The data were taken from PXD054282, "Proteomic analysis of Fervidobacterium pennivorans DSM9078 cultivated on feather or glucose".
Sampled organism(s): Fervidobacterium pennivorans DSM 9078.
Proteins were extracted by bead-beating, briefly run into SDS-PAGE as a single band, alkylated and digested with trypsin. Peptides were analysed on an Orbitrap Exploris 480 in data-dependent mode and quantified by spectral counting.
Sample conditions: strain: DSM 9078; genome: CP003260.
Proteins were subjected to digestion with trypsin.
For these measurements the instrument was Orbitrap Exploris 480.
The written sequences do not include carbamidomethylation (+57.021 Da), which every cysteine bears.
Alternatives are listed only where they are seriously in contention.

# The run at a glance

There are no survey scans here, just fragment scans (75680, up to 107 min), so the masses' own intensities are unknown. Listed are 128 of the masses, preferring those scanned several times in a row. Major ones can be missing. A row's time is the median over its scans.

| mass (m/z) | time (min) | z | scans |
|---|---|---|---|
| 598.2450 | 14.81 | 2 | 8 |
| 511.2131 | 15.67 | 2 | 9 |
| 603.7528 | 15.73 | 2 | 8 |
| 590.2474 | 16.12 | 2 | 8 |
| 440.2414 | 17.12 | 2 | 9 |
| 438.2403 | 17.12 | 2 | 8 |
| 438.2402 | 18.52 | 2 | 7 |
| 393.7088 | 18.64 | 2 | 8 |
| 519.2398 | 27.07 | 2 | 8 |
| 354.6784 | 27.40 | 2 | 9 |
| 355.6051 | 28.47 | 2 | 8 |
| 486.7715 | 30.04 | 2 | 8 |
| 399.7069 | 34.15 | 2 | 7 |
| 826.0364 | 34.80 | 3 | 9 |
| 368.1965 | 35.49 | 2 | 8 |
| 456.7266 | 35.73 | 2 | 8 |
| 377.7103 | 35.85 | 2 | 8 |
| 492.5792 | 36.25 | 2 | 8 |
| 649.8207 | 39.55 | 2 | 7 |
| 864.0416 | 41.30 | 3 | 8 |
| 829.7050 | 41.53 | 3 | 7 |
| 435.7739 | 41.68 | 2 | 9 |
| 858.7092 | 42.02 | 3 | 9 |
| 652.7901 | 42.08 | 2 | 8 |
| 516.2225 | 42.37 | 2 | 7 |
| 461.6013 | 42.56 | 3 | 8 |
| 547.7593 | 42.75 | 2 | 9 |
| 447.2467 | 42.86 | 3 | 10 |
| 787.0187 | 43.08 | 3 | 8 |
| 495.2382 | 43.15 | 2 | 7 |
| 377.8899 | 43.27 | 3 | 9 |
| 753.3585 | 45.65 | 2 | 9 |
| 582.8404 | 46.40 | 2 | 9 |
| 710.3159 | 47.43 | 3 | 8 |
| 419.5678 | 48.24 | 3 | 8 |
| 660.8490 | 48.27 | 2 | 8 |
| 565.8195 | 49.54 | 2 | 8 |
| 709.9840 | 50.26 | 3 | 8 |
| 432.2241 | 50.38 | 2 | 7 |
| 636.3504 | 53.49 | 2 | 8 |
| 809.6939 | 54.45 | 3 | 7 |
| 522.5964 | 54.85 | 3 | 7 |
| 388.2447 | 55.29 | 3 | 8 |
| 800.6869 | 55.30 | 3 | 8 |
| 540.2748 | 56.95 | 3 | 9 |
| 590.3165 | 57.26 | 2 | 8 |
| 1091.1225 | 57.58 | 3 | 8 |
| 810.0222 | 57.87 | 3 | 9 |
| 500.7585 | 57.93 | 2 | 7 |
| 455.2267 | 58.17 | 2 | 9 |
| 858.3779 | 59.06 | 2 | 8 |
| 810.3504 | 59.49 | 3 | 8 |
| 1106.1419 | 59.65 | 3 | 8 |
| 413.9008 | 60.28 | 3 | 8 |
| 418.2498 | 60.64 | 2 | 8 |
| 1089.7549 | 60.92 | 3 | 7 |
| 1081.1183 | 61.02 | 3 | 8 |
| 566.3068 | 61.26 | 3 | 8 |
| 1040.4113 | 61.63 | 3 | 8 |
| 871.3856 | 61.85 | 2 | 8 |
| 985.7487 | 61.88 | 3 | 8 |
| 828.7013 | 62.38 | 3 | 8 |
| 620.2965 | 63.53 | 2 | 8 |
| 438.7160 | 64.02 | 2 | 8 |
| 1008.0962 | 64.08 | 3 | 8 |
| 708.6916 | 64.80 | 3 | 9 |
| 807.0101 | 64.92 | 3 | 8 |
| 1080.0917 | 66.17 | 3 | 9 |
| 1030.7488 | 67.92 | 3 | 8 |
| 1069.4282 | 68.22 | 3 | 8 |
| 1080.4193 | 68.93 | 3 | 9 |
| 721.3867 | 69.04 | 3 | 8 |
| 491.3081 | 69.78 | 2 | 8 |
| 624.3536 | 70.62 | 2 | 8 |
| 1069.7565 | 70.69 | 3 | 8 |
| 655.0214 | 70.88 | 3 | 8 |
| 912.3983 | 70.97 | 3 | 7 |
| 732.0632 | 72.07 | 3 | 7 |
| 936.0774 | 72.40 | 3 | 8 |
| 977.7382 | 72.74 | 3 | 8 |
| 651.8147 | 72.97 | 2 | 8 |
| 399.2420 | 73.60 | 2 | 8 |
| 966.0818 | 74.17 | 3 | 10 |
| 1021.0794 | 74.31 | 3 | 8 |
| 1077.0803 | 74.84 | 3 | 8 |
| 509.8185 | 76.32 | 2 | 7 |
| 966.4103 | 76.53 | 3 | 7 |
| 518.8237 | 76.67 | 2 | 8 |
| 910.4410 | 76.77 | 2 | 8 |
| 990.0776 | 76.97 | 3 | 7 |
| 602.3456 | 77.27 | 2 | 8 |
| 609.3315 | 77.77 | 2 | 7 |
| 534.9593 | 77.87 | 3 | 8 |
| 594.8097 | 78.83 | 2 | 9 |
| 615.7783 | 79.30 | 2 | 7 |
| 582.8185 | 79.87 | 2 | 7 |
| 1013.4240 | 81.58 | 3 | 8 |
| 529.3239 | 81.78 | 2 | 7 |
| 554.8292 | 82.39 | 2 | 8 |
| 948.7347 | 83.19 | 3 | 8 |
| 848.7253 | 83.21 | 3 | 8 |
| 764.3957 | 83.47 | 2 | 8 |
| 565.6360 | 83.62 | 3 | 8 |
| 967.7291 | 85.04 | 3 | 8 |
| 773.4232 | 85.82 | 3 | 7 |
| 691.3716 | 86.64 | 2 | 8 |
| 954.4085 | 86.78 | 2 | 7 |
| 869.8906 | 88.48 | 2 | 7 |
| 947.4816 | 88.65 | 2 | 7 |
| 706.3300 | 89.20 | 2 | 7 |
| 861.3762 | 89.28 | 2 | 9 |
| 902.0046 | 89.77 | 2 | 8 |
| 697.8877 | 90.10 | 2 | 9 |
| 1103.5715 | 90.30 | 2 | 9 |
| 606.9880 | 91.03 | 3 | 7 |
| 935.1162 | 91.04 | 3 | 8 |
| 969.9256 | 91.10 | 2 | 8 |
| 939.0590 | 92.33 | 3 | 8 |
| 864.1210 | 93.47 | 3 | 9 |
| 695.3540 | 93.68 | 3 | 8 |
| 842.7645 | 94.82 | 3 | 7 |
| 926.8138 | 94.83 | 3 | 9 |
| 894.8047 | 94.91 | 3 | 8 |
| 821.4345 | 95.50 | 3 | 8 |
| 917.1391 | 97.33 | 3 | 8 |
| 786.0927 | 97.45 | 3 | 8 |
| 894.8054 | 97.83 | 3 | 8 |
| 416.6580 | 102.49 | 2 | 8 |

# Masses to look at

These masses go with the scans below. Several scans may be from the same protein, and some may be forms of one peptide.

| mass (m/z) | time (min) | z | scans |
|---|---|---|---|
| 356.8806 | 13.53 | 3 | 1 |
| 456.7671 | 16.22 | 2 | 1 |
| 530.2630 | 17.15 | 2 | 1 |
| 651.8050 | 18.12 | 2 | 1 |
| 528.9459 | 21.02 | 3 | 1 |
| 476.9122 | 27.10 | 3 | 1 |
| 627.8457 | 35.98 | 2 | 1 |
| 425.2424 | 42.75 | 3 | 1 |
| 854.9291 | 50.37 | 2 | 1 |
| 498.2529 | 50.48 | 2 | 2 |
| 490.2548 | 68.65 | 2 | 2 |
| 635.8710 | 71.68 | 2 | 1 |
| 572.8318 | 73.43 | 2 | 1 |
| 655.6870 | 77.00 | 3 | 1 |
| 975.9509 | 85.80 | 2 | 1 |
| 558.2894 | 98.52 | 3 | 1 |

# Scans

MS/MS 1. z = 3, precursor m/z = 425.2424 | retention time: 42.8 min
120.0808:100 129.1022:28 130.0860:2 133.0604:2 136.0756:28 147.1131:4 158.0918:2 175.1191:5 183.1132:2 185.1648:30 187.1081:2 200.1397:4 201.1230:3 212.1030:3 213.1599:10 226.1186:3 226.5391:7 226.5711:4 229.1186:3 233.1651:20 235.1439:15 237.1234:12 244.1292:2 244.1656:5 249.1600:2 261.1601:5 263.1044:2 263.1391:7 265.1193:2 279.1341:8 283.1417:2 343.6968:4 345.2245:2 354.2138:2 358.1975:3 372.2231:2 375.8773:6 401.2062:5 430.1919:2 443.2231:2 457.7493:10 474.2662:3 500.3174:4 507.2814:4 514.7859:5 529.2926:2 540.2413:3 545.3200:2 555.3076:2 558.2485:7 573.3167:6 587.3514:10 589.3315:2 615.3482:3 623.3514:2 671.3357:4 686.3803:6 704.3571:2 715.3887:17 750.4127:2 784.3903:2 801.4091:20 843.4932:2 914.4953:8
Candidate: FLVIDADKQPK [99%]
Labelled peaks:
120.0808 immonium F
129.1022 y1-H2O
130.0860 y1-NH3
147.1131 y1
185.1648 int(LV-CO)
201.1230 int(ID-CO)
213.1599 int(LV)
226.1186 int(QP)
229.1186 int(ID)
233.1651 a2
244.1292 int(DK)
244.1656 y2
261.1601 b2
343.6968 y6++
354.2138 y3-H2O
372.2231 y3
401.2062 y7++
430.1919 int(DADK)
443.2231 int(ADKQ)
457.7493 y8++
500.3174 y4
507.2814 y9++
555.3076 b10-H2O++
615.3482 y5
686.3803 y6
784.3903 y7-NH3
801.4091 y7
914.4953 y8

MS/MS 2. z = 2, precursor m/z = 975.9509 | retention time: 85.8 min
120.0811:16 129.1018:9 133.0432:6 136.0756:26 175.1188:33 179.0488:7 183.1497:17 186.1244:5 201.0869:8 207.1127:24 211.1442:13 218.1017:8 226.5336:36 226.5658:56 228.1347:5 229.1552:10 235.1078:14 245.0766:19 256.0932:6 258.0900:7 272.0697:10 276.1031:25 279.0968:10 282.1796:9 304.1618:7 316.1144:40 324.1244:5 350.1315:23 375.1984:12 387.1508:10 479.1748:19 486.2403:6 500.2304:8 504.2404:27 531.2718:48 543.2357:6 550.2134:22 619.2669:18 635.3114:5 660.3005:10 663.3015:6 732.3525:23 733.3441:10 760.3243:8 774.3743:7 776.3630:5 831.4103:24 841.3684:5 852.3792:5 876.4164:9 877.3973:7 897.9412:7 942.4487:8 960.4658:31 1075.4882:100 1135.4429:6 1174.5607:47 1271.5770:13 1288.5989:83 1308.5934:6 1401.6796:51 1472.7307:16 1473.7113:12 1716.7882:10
Candidate: AYDEALNVDEVLDEAER [99%]
Labelled peaks:
136.0756 immonium Y
175.1188 y1
201.0869 int(EA)
207.1127 a2
228.1347 int(LN)
235.1078 b2
245.0766 int(DE)
279.0968 int(YD)
304.1618 y2
316.1144 int(DEA)
350.1315 b3
375.1984 y3
479.1748 b4
504.2404 y4
550.2134 b5
619.2669 y5
663.3015 b6
732.3525 y6
760.3243 b7-NH3
831.4103 y7
876.4164 b8
942.4487 y8-H2O
960.4658 y8
1075.4882 y9
1174.5607 y10
1271.5770 y11-NH3
1288.5989 y11
1401.6796 y12
1472.7307 y13
1716.7882 y15

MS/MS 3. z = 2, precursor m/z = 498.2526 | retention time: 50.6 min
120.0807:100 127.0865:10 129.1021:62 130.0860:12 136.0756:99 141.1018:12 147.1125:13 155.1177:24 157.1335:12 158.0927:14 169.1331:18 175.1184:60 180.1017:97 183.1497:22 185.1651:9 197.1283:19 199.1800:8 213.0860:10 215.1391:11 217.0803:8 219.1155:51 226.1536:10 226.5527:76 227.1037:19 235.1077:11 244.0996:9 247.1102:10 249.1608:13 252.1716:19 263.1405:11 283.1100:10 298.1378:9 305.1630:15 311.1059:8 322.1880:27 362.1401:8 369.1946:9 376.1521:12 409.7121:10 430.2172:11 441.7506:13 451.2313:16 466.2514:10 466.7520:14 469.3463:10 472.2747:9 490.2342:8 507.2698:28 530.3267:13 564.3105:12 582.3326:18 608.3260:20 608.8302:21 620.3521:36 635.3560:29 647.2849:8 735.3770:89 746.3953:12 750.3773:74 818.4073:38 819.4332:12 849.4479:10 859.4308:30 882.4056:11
Candidate: LM[+15.9949]DLNAFR [99%]
Labelled peaks:
120.0807 immonium F
158.0927 y1-NH3
175.1184 y1
197.1283 b2-CH4SO
305.1630 y2-NH3
322.1880 y2
376.1521 b3
466.2514 precursor-CH4SO++
490.2342 y4-NH3
507.2698 y4
620.3521 y5
735.3770 y6
882.4056 y7
Probable co-eluting peptide: M[+15.9949]VDAIEFR, 2+, precursor 498.74. Ions: b2 247.1102, b3 362.1401, y3 451.2313, y4 564.3105, y6 750.3773, y7 849.4479

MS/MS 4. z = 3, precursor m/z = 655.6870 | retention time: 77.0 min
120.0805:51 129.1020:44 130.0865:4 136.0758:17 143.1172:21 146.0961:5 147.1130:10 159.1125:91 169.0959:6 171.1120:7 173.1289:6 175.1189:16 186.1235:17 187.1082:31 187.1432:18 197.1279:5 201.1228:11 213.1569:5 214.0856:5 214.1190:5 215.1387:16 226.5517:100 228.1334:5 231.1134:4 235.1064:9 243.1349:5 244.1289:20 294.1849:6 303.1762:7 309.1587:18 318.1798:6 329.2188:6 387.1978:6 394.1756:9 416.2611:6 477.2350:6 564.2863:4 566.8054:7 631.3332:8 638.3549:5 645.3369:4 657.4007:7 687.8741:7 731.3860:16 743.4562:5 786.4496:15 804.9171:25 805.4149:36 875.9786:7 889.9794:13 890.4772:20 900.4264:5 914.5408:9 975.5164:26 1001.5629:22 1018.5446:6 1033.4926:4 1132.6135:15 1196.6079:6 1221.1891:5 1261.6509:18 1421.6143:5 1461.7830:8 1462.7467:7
Candidate: SVGIFSLEMSKEQLIQR [99%]
Labelled peaks:
120.0805 immonium F
143.1172 int(GI-CO)
159.1125 a2
169.0959 b2-H2O
171.1120 int(GI)
173.1289 int(SL-CO)
175.1189 y1
187.1082 b2
201.1228 int(SL)
215.1387 int(LE-CO)
235.1064 int(FS)
243.1349 int(LE)
244.1289 b3
303.1762 y2
318.1798 int(GIF)
416.2611 y3
477.2350 int(FSLE)
566.8054 y9++
631.3332 y10++
657.4007 y5
687.8741 y11++
731.3860 y12++
786.4496 y6
804.9171 y13++
805.4149 y13++ M+1
889.9794 y15++
890.4772 y15++ M+1
914.5408 y7
1001.5629 y8
1033.4926 b10-H2O
1132.6135 y9
1261.6509 y10
1461.7830 y12

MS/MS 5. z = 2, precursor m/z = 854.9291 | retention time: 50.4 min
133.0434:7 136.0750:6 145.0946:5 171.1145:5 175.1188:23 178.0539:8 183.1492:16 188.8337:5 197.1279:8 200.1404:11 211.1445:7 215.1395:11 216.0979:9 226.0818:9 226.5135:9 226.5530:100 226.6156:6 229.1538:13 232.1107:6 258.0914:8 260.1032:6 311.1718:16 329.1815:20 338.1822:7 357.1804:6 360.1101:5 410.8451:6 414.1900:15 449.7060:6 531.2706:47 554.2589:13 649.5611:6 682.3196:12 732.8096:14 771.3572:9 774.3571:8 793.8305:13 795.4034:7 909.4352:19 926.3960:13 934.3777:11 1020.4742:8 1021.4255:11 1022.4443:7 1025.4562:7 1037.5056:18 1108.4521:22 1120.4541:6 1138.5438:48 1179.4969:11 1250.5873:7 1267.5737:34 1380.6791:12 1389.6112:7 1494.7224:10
Candidate: LTNLETQNLQSEYR [99%]
Labelled peaks:
136.0750 immonium Y
175.1188 y1
197.1279 b2-H2O
215.1395 b2
311.1718 b3-H2O
329.1815 b3
338.1822 y2
357.1804 int(NLE)
554.2589 y4
682.3196 y5
795.4034 y6
909.4352 y7
1020.4742 y8-NH3
1037.5056 y8
1138.5438 y9
1250.5873 y10-NH3
1267.5737 y10
1380.6791 y11
1494.7224 y12

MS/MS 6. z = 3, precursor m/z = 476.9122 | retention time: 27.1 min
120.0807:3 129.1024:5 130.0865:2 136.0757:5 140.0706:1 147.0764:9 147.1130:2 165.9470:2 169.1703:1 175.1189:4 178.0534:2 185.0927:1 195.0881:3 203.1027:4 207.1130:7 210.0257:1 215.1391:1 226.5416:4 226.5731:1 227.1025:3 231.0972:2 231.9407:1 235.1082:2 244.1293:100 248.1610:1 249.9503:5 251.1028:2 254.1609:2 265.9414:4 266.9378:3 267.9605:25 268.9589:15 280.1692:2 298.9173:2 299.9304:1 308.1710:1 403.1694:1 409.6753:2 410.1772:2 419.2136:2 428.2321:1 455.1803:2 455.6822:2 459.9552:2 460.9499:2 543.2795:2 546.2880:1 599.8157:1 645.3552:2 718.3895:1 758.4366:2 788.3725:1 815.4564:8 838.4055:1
Candidate: TEITEHEEVITK [90%]
Labelled peaks:
129.1024 y1-H2O
130.0865 y1-NH3
147.1130 y1
203.1027 a2
231.0972 b2
248.1610 y2
428.2321 y7++
543.2795 y9++
599.8157 y10++
718.3895 y6
Probable co-eluting peptide: HGIVELER, 2+, precursor 476.76. Ions: y1 175.1189, b2 195.0881, b3 308.1710, y4 546.2880, y5 645.3552, y6 758.4366, y7 815.4564

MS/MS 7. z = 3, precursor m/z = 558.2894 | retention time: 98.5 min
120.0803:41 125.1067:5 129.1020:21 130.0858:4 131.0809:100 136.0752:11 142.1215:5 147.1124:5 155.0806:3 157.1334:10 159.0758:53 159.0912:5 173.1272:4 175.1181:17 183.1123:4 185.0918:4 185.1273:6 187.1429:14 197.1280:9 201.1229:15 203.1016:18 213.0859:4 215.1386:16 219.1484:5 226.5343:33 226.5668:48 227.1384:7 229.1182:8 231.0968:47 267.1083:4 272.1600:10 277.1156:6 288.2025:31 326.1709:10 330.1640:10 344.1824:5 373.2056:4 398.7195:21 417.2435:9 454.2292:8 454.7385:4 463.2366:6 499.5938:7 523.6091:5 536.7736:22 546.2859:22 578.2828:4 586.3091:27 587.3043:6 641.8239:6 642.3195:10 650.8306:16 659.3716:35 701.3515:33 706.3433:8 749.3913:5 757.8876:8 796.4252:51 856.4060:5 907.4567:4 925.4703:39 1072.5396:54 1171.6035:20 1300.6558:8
Candidate: SALTEVFEHLEELR [99%]
Labelled peaks:
120.0803 immonium F
131.0809 a2
157.1334 int(AL-CO)
159.0758 b2
175.1181 y1
185.1273 int(AL)
187.1429 int(LT-CO)
197.1280 int(LT-H2O)
201.1229 int(EV-CO)
203.1016 int(TE-CO)
213.0859 int(TE-H2O)
215.1386 int(LT)
229.1182 int(EV)
231.0968 int(TE)
267.1083 int(EH)
272.1600 b3
277.1156 int(FE)
288.2025 y2
326.1709 int(LTE-H2O)
330.1640 int(TEV)
344.1824 int(LTE)
373.2056 b4
398.7195 y6++
417.2435 y3
454.2292 y7-H2O++
463.2366 y7++
536.7736 y8++
546.2859 y4
586.3091 y9++
641.8239 y10-H2O++
642.3195 y10-NH3++
650.8306 y10++
659.3716 y5
701.3515 y11++
749.3913 y12-NH3++
757.8876 y12++
796.4252 y6
907.4567 y7-H2O
925.4703 y7
1072.5396 y8
1171.6035 y9
1300.6558 y10

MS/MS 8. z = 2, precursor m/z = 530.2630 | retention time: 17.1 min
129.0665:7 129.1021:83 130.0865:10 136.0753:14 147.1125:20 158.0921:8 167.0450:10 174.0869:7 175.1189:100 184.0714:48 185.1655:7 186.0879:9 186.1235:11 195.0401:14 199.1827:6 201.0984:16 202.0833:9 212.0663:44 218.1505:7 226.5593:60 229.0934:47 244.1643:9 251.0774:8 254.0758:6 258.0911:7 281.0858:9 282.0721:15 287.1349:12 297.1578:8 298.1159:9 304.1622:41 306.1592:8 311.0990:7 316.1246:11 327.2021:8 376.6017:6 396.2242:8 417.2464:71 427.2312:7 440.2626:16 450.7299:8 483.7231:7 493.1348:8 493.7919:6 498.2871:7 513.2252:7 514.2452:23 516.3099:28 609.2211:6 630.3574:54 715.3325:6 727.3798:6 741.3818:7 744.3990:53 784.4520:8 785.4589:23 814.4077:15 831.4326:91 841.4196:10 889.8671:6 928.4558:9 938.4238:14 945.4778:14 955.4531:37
Candidate: NNSNNVIER [99%]
Labelled peaks:
158.0921 y1-NH3
174.0869 int(NS-CO)
175.1189 y1
184.0714 int(NS-H2O)
201.0984 a2
202.0833 int(NS)
212.0663 b2-NH3
229.0934 b2
287.1349 y2-NH3
298.1159 b3-H2O
304.1622 y2
316.1246 b3
327.2021 int(NVI)
417.2464 y3
516.3099 y4
630.3574 y5
727.3798 y6-NH3
744.3990 y6
814.4077 y7-NH3
831.4326 y7
928.4558 y8-NH3
945.4778 y8

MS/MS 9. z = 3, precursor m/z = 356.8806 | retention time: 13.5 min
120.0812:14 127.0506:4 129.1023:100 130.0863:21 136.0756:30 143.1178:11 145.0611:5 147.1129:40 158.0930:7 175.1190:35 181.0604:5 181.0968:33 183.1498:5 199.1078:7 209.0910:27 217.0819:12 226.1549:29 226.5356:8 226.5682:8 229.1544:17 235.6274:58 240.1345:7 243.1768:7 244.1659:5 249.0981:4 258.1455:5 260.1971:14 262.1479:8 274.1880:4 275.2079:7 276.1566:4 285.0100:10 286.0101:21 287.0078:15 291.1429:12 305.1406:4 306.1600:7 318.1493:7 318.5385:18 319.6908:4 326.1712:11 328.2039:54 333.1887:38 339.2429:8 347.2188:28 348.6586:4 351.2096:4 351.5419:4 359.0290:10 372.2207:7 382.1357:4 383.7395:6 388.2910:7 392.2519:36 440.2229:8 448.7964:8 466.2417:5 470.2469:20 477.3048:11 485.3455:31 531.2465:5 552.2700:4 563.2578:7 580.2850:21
Candidate: DGLKPVQRR [98%]
Labelled peaks:
145.0611 a2
158.0930 y1-NH3
175.1190 y1
199.1078 b4-NH3++
258.1455 a3
318.5385 y8+++
319.6908 y5-NH3++
328.2039 y5++
351.2096 precursor-NH3+++
351.5419 precursor-NH3+++ M+1
383.7395 y6-NH3++
392.2519 y6++
448.7964 y7++
477.3048 y8++

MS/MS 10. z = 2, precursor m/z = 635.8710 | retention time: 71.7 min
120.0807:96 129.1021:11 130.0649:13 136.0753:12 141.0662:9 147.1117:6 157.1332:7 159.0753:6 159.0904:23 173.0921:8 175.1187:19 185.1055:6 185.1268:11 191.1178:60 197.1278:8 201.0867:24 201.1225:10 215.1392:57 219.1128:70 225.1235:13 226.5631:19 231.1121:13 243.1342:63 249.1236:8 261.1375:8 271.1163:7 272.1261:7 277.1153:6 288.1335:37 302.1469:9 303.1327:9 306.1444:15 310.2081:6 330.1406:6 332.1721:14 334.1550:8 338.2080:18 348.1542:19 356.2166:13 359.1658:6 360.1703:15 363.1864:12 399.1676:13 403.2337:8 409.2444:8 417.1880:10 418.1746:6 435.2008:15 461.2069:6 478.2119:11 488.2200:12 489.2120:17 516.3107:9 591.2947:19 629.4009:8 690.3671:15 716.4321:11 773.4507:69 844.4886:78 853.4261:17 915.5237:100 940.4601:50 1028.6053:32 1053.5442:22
Candidate: ELIAAGSLIVER [99%]
Labelled peaks:
175.1187 y1
215.1392 a2
225.1235 b2-H2O
243.1342 b2
338.2080 b3-H2O
356.2166 b3
403.2337 y3
409.2444 b4-H2O
516.3107 y4
629.4009 y5
716.4321 y6
773.4507 y7
844.4886 y8
915.5237 y9
1028.6053 y10
Probable co-eluting peptide: AFISYVIDSEK, 2+, precursor 636.33. Ions: y1 147.1117, b2 219.1128, y3 363.1864, y4 478.2119, y5 591.2947, y6 690.3671, y7 853.4261, y8 940.4601, y9 1053.5442

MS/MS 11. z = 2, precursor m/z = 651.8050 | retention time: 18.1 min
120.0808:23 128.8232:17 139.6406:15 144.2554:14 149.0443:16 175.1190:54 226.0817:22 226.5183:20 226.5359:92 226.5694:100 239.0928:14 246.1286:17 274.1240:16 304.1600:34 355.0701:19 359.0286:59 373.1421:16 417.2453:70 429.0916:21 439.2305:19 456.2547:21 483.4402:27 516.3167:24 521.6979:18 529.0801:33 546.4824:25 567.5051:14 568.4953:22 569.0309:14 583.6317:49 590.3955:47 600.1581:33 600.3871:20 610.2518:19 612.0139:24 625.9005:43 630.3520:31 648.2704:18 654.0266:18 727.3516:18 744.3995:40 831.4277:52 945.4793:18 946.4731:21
Compared with scan 8, the neutral mass is about 243.08 Da heavier. Recurring here: that scan's y1, y2, y3, y4, y5, y6, y7 and y8.
Candidate: ENNNSNNVIER [99%]
Labelled peaks:
175.1190 y1
226.0817 b2-H2O
304.1600 y2
417.2453 y3
516.3167 y4
630.3520 y5
744.3995 y6
831.4277 y7
945.4793 y8

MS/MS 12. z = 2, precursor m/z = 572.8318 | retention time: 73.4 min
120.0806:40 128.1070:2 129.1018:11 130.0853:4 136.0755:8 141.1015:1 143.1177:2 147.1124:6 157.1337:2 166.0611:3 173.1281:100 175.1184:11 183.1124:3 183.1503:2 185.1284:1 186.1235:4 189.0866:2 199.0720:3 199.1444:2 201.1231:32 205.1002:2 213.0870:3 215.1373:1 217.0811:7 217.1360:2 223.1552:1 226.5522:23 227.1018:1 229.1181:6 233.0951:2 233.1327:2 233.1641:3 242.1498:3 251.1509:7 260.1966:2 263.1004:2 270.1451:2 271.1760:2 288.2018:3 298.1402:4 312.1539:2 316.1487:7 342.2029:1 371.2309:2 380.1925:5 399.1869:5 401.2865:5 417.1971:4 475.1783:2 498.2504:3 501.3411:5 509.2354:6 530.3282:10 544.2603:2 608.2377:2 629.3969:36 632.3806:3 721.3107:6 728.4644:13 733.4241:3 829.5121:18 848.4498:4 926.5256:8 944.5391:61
Candidate: SIDTVVEIIR [99%]
Labelled peaks:
173.1281 a2
175.1184 y1
183.1124 b2-H2O
189.0866 int(DT-CO)
199.0720 int(DT-H2O)
199.1444 int(VV)
201.1231 b2
217.0811 int(DT)
229.1181 int(ID)
271.1760 y2-NH3
288.2018 y2
298.1402 b3-H2O
316.1487 b3
342.2029 int(VEI)
399.1869 b4-H2O
401.2865 y3
417.1971 b4
498.2504 b5-H2O
530.3282 y4
629.3969 y5
728.4644 y6
829.5121 y7
926.5256 y8-H2O
944.5391 y8
Probable co-eluting peptide: IHEEPDFDTMLQLK, 3+, precursor 572.62. Ions: y1 147.1124, b2 251.1509, y2 260.1966, b3 380.1925, y4 501.3411, b4 509.2354, y5 632.3806, b6 721.3107, y6 733.4241, y7 848.4498

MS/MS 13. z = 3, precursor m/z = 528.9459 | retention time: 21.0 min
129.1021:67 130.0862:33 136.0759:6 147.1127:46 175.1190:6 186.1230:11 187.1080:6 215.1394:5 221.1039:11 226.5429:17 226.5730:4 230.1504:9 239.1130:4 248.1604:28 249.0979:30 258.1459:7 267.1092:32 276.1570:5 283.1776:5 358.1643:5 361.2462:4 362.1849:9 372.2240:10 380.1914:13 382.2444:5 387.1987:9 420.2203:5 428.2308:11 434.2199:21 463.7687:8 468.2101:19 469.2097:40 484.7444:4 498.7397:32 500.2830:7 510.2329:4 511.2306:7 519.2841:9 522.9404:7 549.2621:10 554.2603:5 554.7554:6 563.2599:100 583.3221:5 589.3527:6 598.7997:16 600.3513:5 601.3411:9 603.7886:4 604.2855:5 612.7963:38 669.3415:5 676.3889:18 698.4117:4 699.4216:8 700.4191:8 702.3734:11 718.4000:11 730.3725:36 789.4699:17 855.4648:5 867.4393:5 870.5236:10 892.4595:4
Relative to scan 6, this peptide measures about 156.10 Da heavier. The peaks in common include scan 6's y1, y2, y6 and y7++. Shifted by that mass: scan 6's b2 to 387.1987 (b3 here).
Candidate: RTEITEHEEVITK [99%]
Labelled peaks:
129.1021 y1-H2O
130.0862 y1-NH3
147.1127 y1
215.1394 int(IT)
230.1504 y2-H2O
239.1130 int(EH-CO)
248.1604 y2
249.0979 int(EH-H2O)
267.1092 int(EH)
361.2462 y3
387.1987 b3
428.2308 y7++
434.2199 b7++
498.7397 b8++
500.2830 b4
522.9404 precursor-H2O+++
554.2603 b9-H2O++
554.7554 b9-NH3++
563.2599 b9++
583.3221 b5-H2O
589.3527 y5
603.7886 b10-H2O++
604.2855 b10-NH3++
612.7963 b10++
669.3415 b11++
702.3734 a6
718.4000 y6
730.3725 b6
855.4648 y7
867.4393 b7

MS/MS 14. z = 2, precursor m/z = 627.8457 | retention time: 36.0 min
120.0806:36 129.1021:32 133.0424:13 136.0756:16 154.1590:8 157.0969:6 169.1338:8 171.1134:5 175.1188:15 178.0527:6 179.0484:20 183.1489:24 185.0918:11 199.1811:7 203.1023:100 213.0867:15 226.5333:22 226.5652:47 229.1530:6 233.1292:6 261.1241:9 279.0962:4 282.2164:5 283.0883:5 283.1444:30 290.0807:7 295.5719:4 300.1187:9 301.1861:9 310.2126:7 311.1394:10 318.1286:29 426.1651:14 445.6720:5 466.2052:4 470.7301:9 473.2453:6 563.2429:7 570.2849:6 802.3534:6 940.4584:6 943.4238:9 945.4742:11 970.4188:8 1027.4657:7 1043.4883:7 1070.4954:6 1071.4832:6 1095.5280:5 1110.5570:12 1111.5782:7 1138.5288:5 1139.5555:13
Candidate: no peptide assigned

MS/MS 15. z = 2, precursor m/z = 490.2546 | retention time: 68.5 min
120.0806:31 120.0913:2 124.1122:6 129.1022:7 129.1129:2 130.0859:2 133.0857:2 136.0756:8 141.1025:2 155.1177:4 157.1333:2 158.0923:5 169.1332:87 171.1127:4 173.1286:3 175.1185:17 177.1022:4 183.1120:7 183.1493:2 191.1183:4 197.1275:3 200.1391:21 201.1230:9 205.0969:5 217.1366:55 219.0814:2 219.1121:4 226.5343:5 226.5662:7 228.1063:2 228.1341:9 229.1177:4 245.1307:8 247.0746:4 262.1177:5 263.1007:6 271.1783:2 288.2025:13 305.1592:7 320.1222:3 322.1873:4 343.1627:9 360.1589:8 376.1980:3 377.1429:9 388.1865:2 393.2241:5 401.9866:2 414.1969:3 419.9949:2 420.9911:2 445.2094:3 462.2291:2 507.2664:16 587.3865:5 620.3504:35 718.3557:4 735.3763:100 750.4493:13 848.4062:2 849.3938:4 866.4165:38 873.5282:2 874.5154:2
Compared with scan 3, this peptide measures about 16.00 Da lighter. The peaks in common include scan 3's y1, y2, y4, y5 and y6. Moved by the same mass: that scan's b3 to 360.1589, y7 to 866.4165.
Candidate: LMDLNAFR [99%]
Labelled peaks:
120.0806 immonium F
129.1129 immonium R
158.0923 y1-NH3
175.1185 y1
191.1183 int(AF-CO)
200.1391 int(LN-CO)
201.1230 int(DL-CO)
217.1366 a2
219.0814 int(MD-CO)
219.1121 int(AF)
228.1341 int(LN)
229.1177 int(DL)
245.1307 b2
247.0746 int(MD)
305.1592 y2-NH3
322.1873 y2
343.1627 int(DLN)
360.1589 b3
376.1980 y3-NH3
393.2241 y3
414.1969 int(DLNA)
507.2664 y4
620.3504 y5
718.3557 y6-NH3
735.3763 y6
848.4062 y7-H2O
849.3938 y7-NH3
866.4165 y7

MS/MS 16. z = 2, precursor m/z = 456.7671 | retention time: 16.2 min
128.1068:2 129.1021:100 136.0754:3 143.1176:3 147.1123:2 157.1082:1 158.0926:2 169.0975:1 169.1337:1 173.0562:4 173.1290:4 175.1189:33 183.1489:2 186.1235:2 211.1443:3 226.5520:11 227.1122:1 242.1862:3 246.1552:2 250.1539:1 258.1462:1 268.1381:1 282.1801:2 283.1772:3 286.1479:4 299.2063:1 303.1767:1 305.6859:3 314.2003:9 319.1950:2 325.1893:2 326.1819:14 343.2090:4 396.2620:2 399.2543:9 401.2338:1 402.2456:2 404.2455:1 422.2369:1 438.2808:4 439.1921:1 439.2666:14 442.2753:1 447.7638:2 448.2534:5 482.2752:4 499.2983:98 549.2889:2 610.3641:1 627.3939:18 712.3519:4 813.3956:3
Against scan 9, the neutral mass is about 156.10 Da lighter. Shared peaks include scan 9's y1. Moved by the same mass, divided by the ion's charge: that scan's y5++ to 250.1539 (y4++ here), y6++ to 314.2003 (y5++ here), y8++ to 399.2543 (y7++ here).
Candidate: DGLKPVQR [99%]
Labelled peaks:
157.1082 y1-H2O
158.0926 y1-NH3
173.0562 b2
175.1189 y1
242.1862 int(LK)
250.1539 y4++
258.1462 a3
286.1479 y2-NH3
299.2063 int(GLK)
303.1767 y2
305.6859 b6++
314.2003 y5++
325.1893 int(PVQ)
396.2620 int(GLKP)
399.2543 y7++
402.2456 y3
447.7638 precursor-H2O++
448.2534 precursor-NH3++
482.2752 y4-NH3
499.2983 y4
610.3641 b6
627.3939 y5

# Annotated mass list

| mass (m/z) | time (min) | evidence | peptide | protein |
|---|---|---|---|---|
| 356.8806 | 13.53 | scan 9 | DGLKPVQRR | gyrA |
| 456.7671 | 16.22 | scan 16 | DGLKPVQR | gyrA |
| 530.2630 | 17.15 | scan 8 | NNSNNVIER | gyrA |
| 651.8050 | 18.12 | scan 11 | ENNNSNNVIER | gyrA |
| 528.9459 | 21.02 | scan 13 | RTEITEHEEVITK | gyrA |
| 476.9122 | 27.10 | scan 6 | TEITEHEEVITK | gyrA |
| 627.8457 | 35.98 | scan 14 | unlabelled | - |
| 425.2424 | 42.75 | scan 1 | FLVIDADKQPK | gyrA |
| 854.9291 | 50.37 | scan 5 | LTNLETQNLQSEYR | gyrA |
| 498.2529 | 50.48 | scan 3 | LM[+15.9949]DLNAFR | gyrA |
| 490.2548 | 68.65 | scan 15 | LMDLNAFR | gyrA |
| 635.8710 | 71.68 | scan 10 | ELIAAGSLIVER | Replicative DNA helicase (H9UA44) |
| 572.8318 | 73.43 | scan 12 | SIDTVVEIIR | gyrA |
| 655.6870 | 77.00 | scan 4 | SVGIFSLEMSKEQLIQR | Replicative DNA helicase (H9UA44) |
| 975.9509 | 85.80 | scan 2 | AYDEALNVDEVLDEAER | Replicative DNA helicase (H9UA44) |
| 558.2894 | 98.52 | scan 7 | SALTEVFEHLEELR | Replicative DNA helicase (H9UA44) |

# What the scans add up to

- Scans 1, 3, 5, 6, 8, 9, 11, 12, 13, 15 and 16: 10 peptides of DNA gyrase subunit A (gyrA, H9UC65). These scans cover residues 18-28, 56-64, 348-358, 404-413, 447-460, 499-511 and 535-542 of its 827 residues.
- Scans 2, 4, 7 and 10: 4 peptides of Replicative DNA helicase (Ferpe_0238, H9UA44). These scans cover residues 111-139, 158-171 and 233-249 of its 448 residues.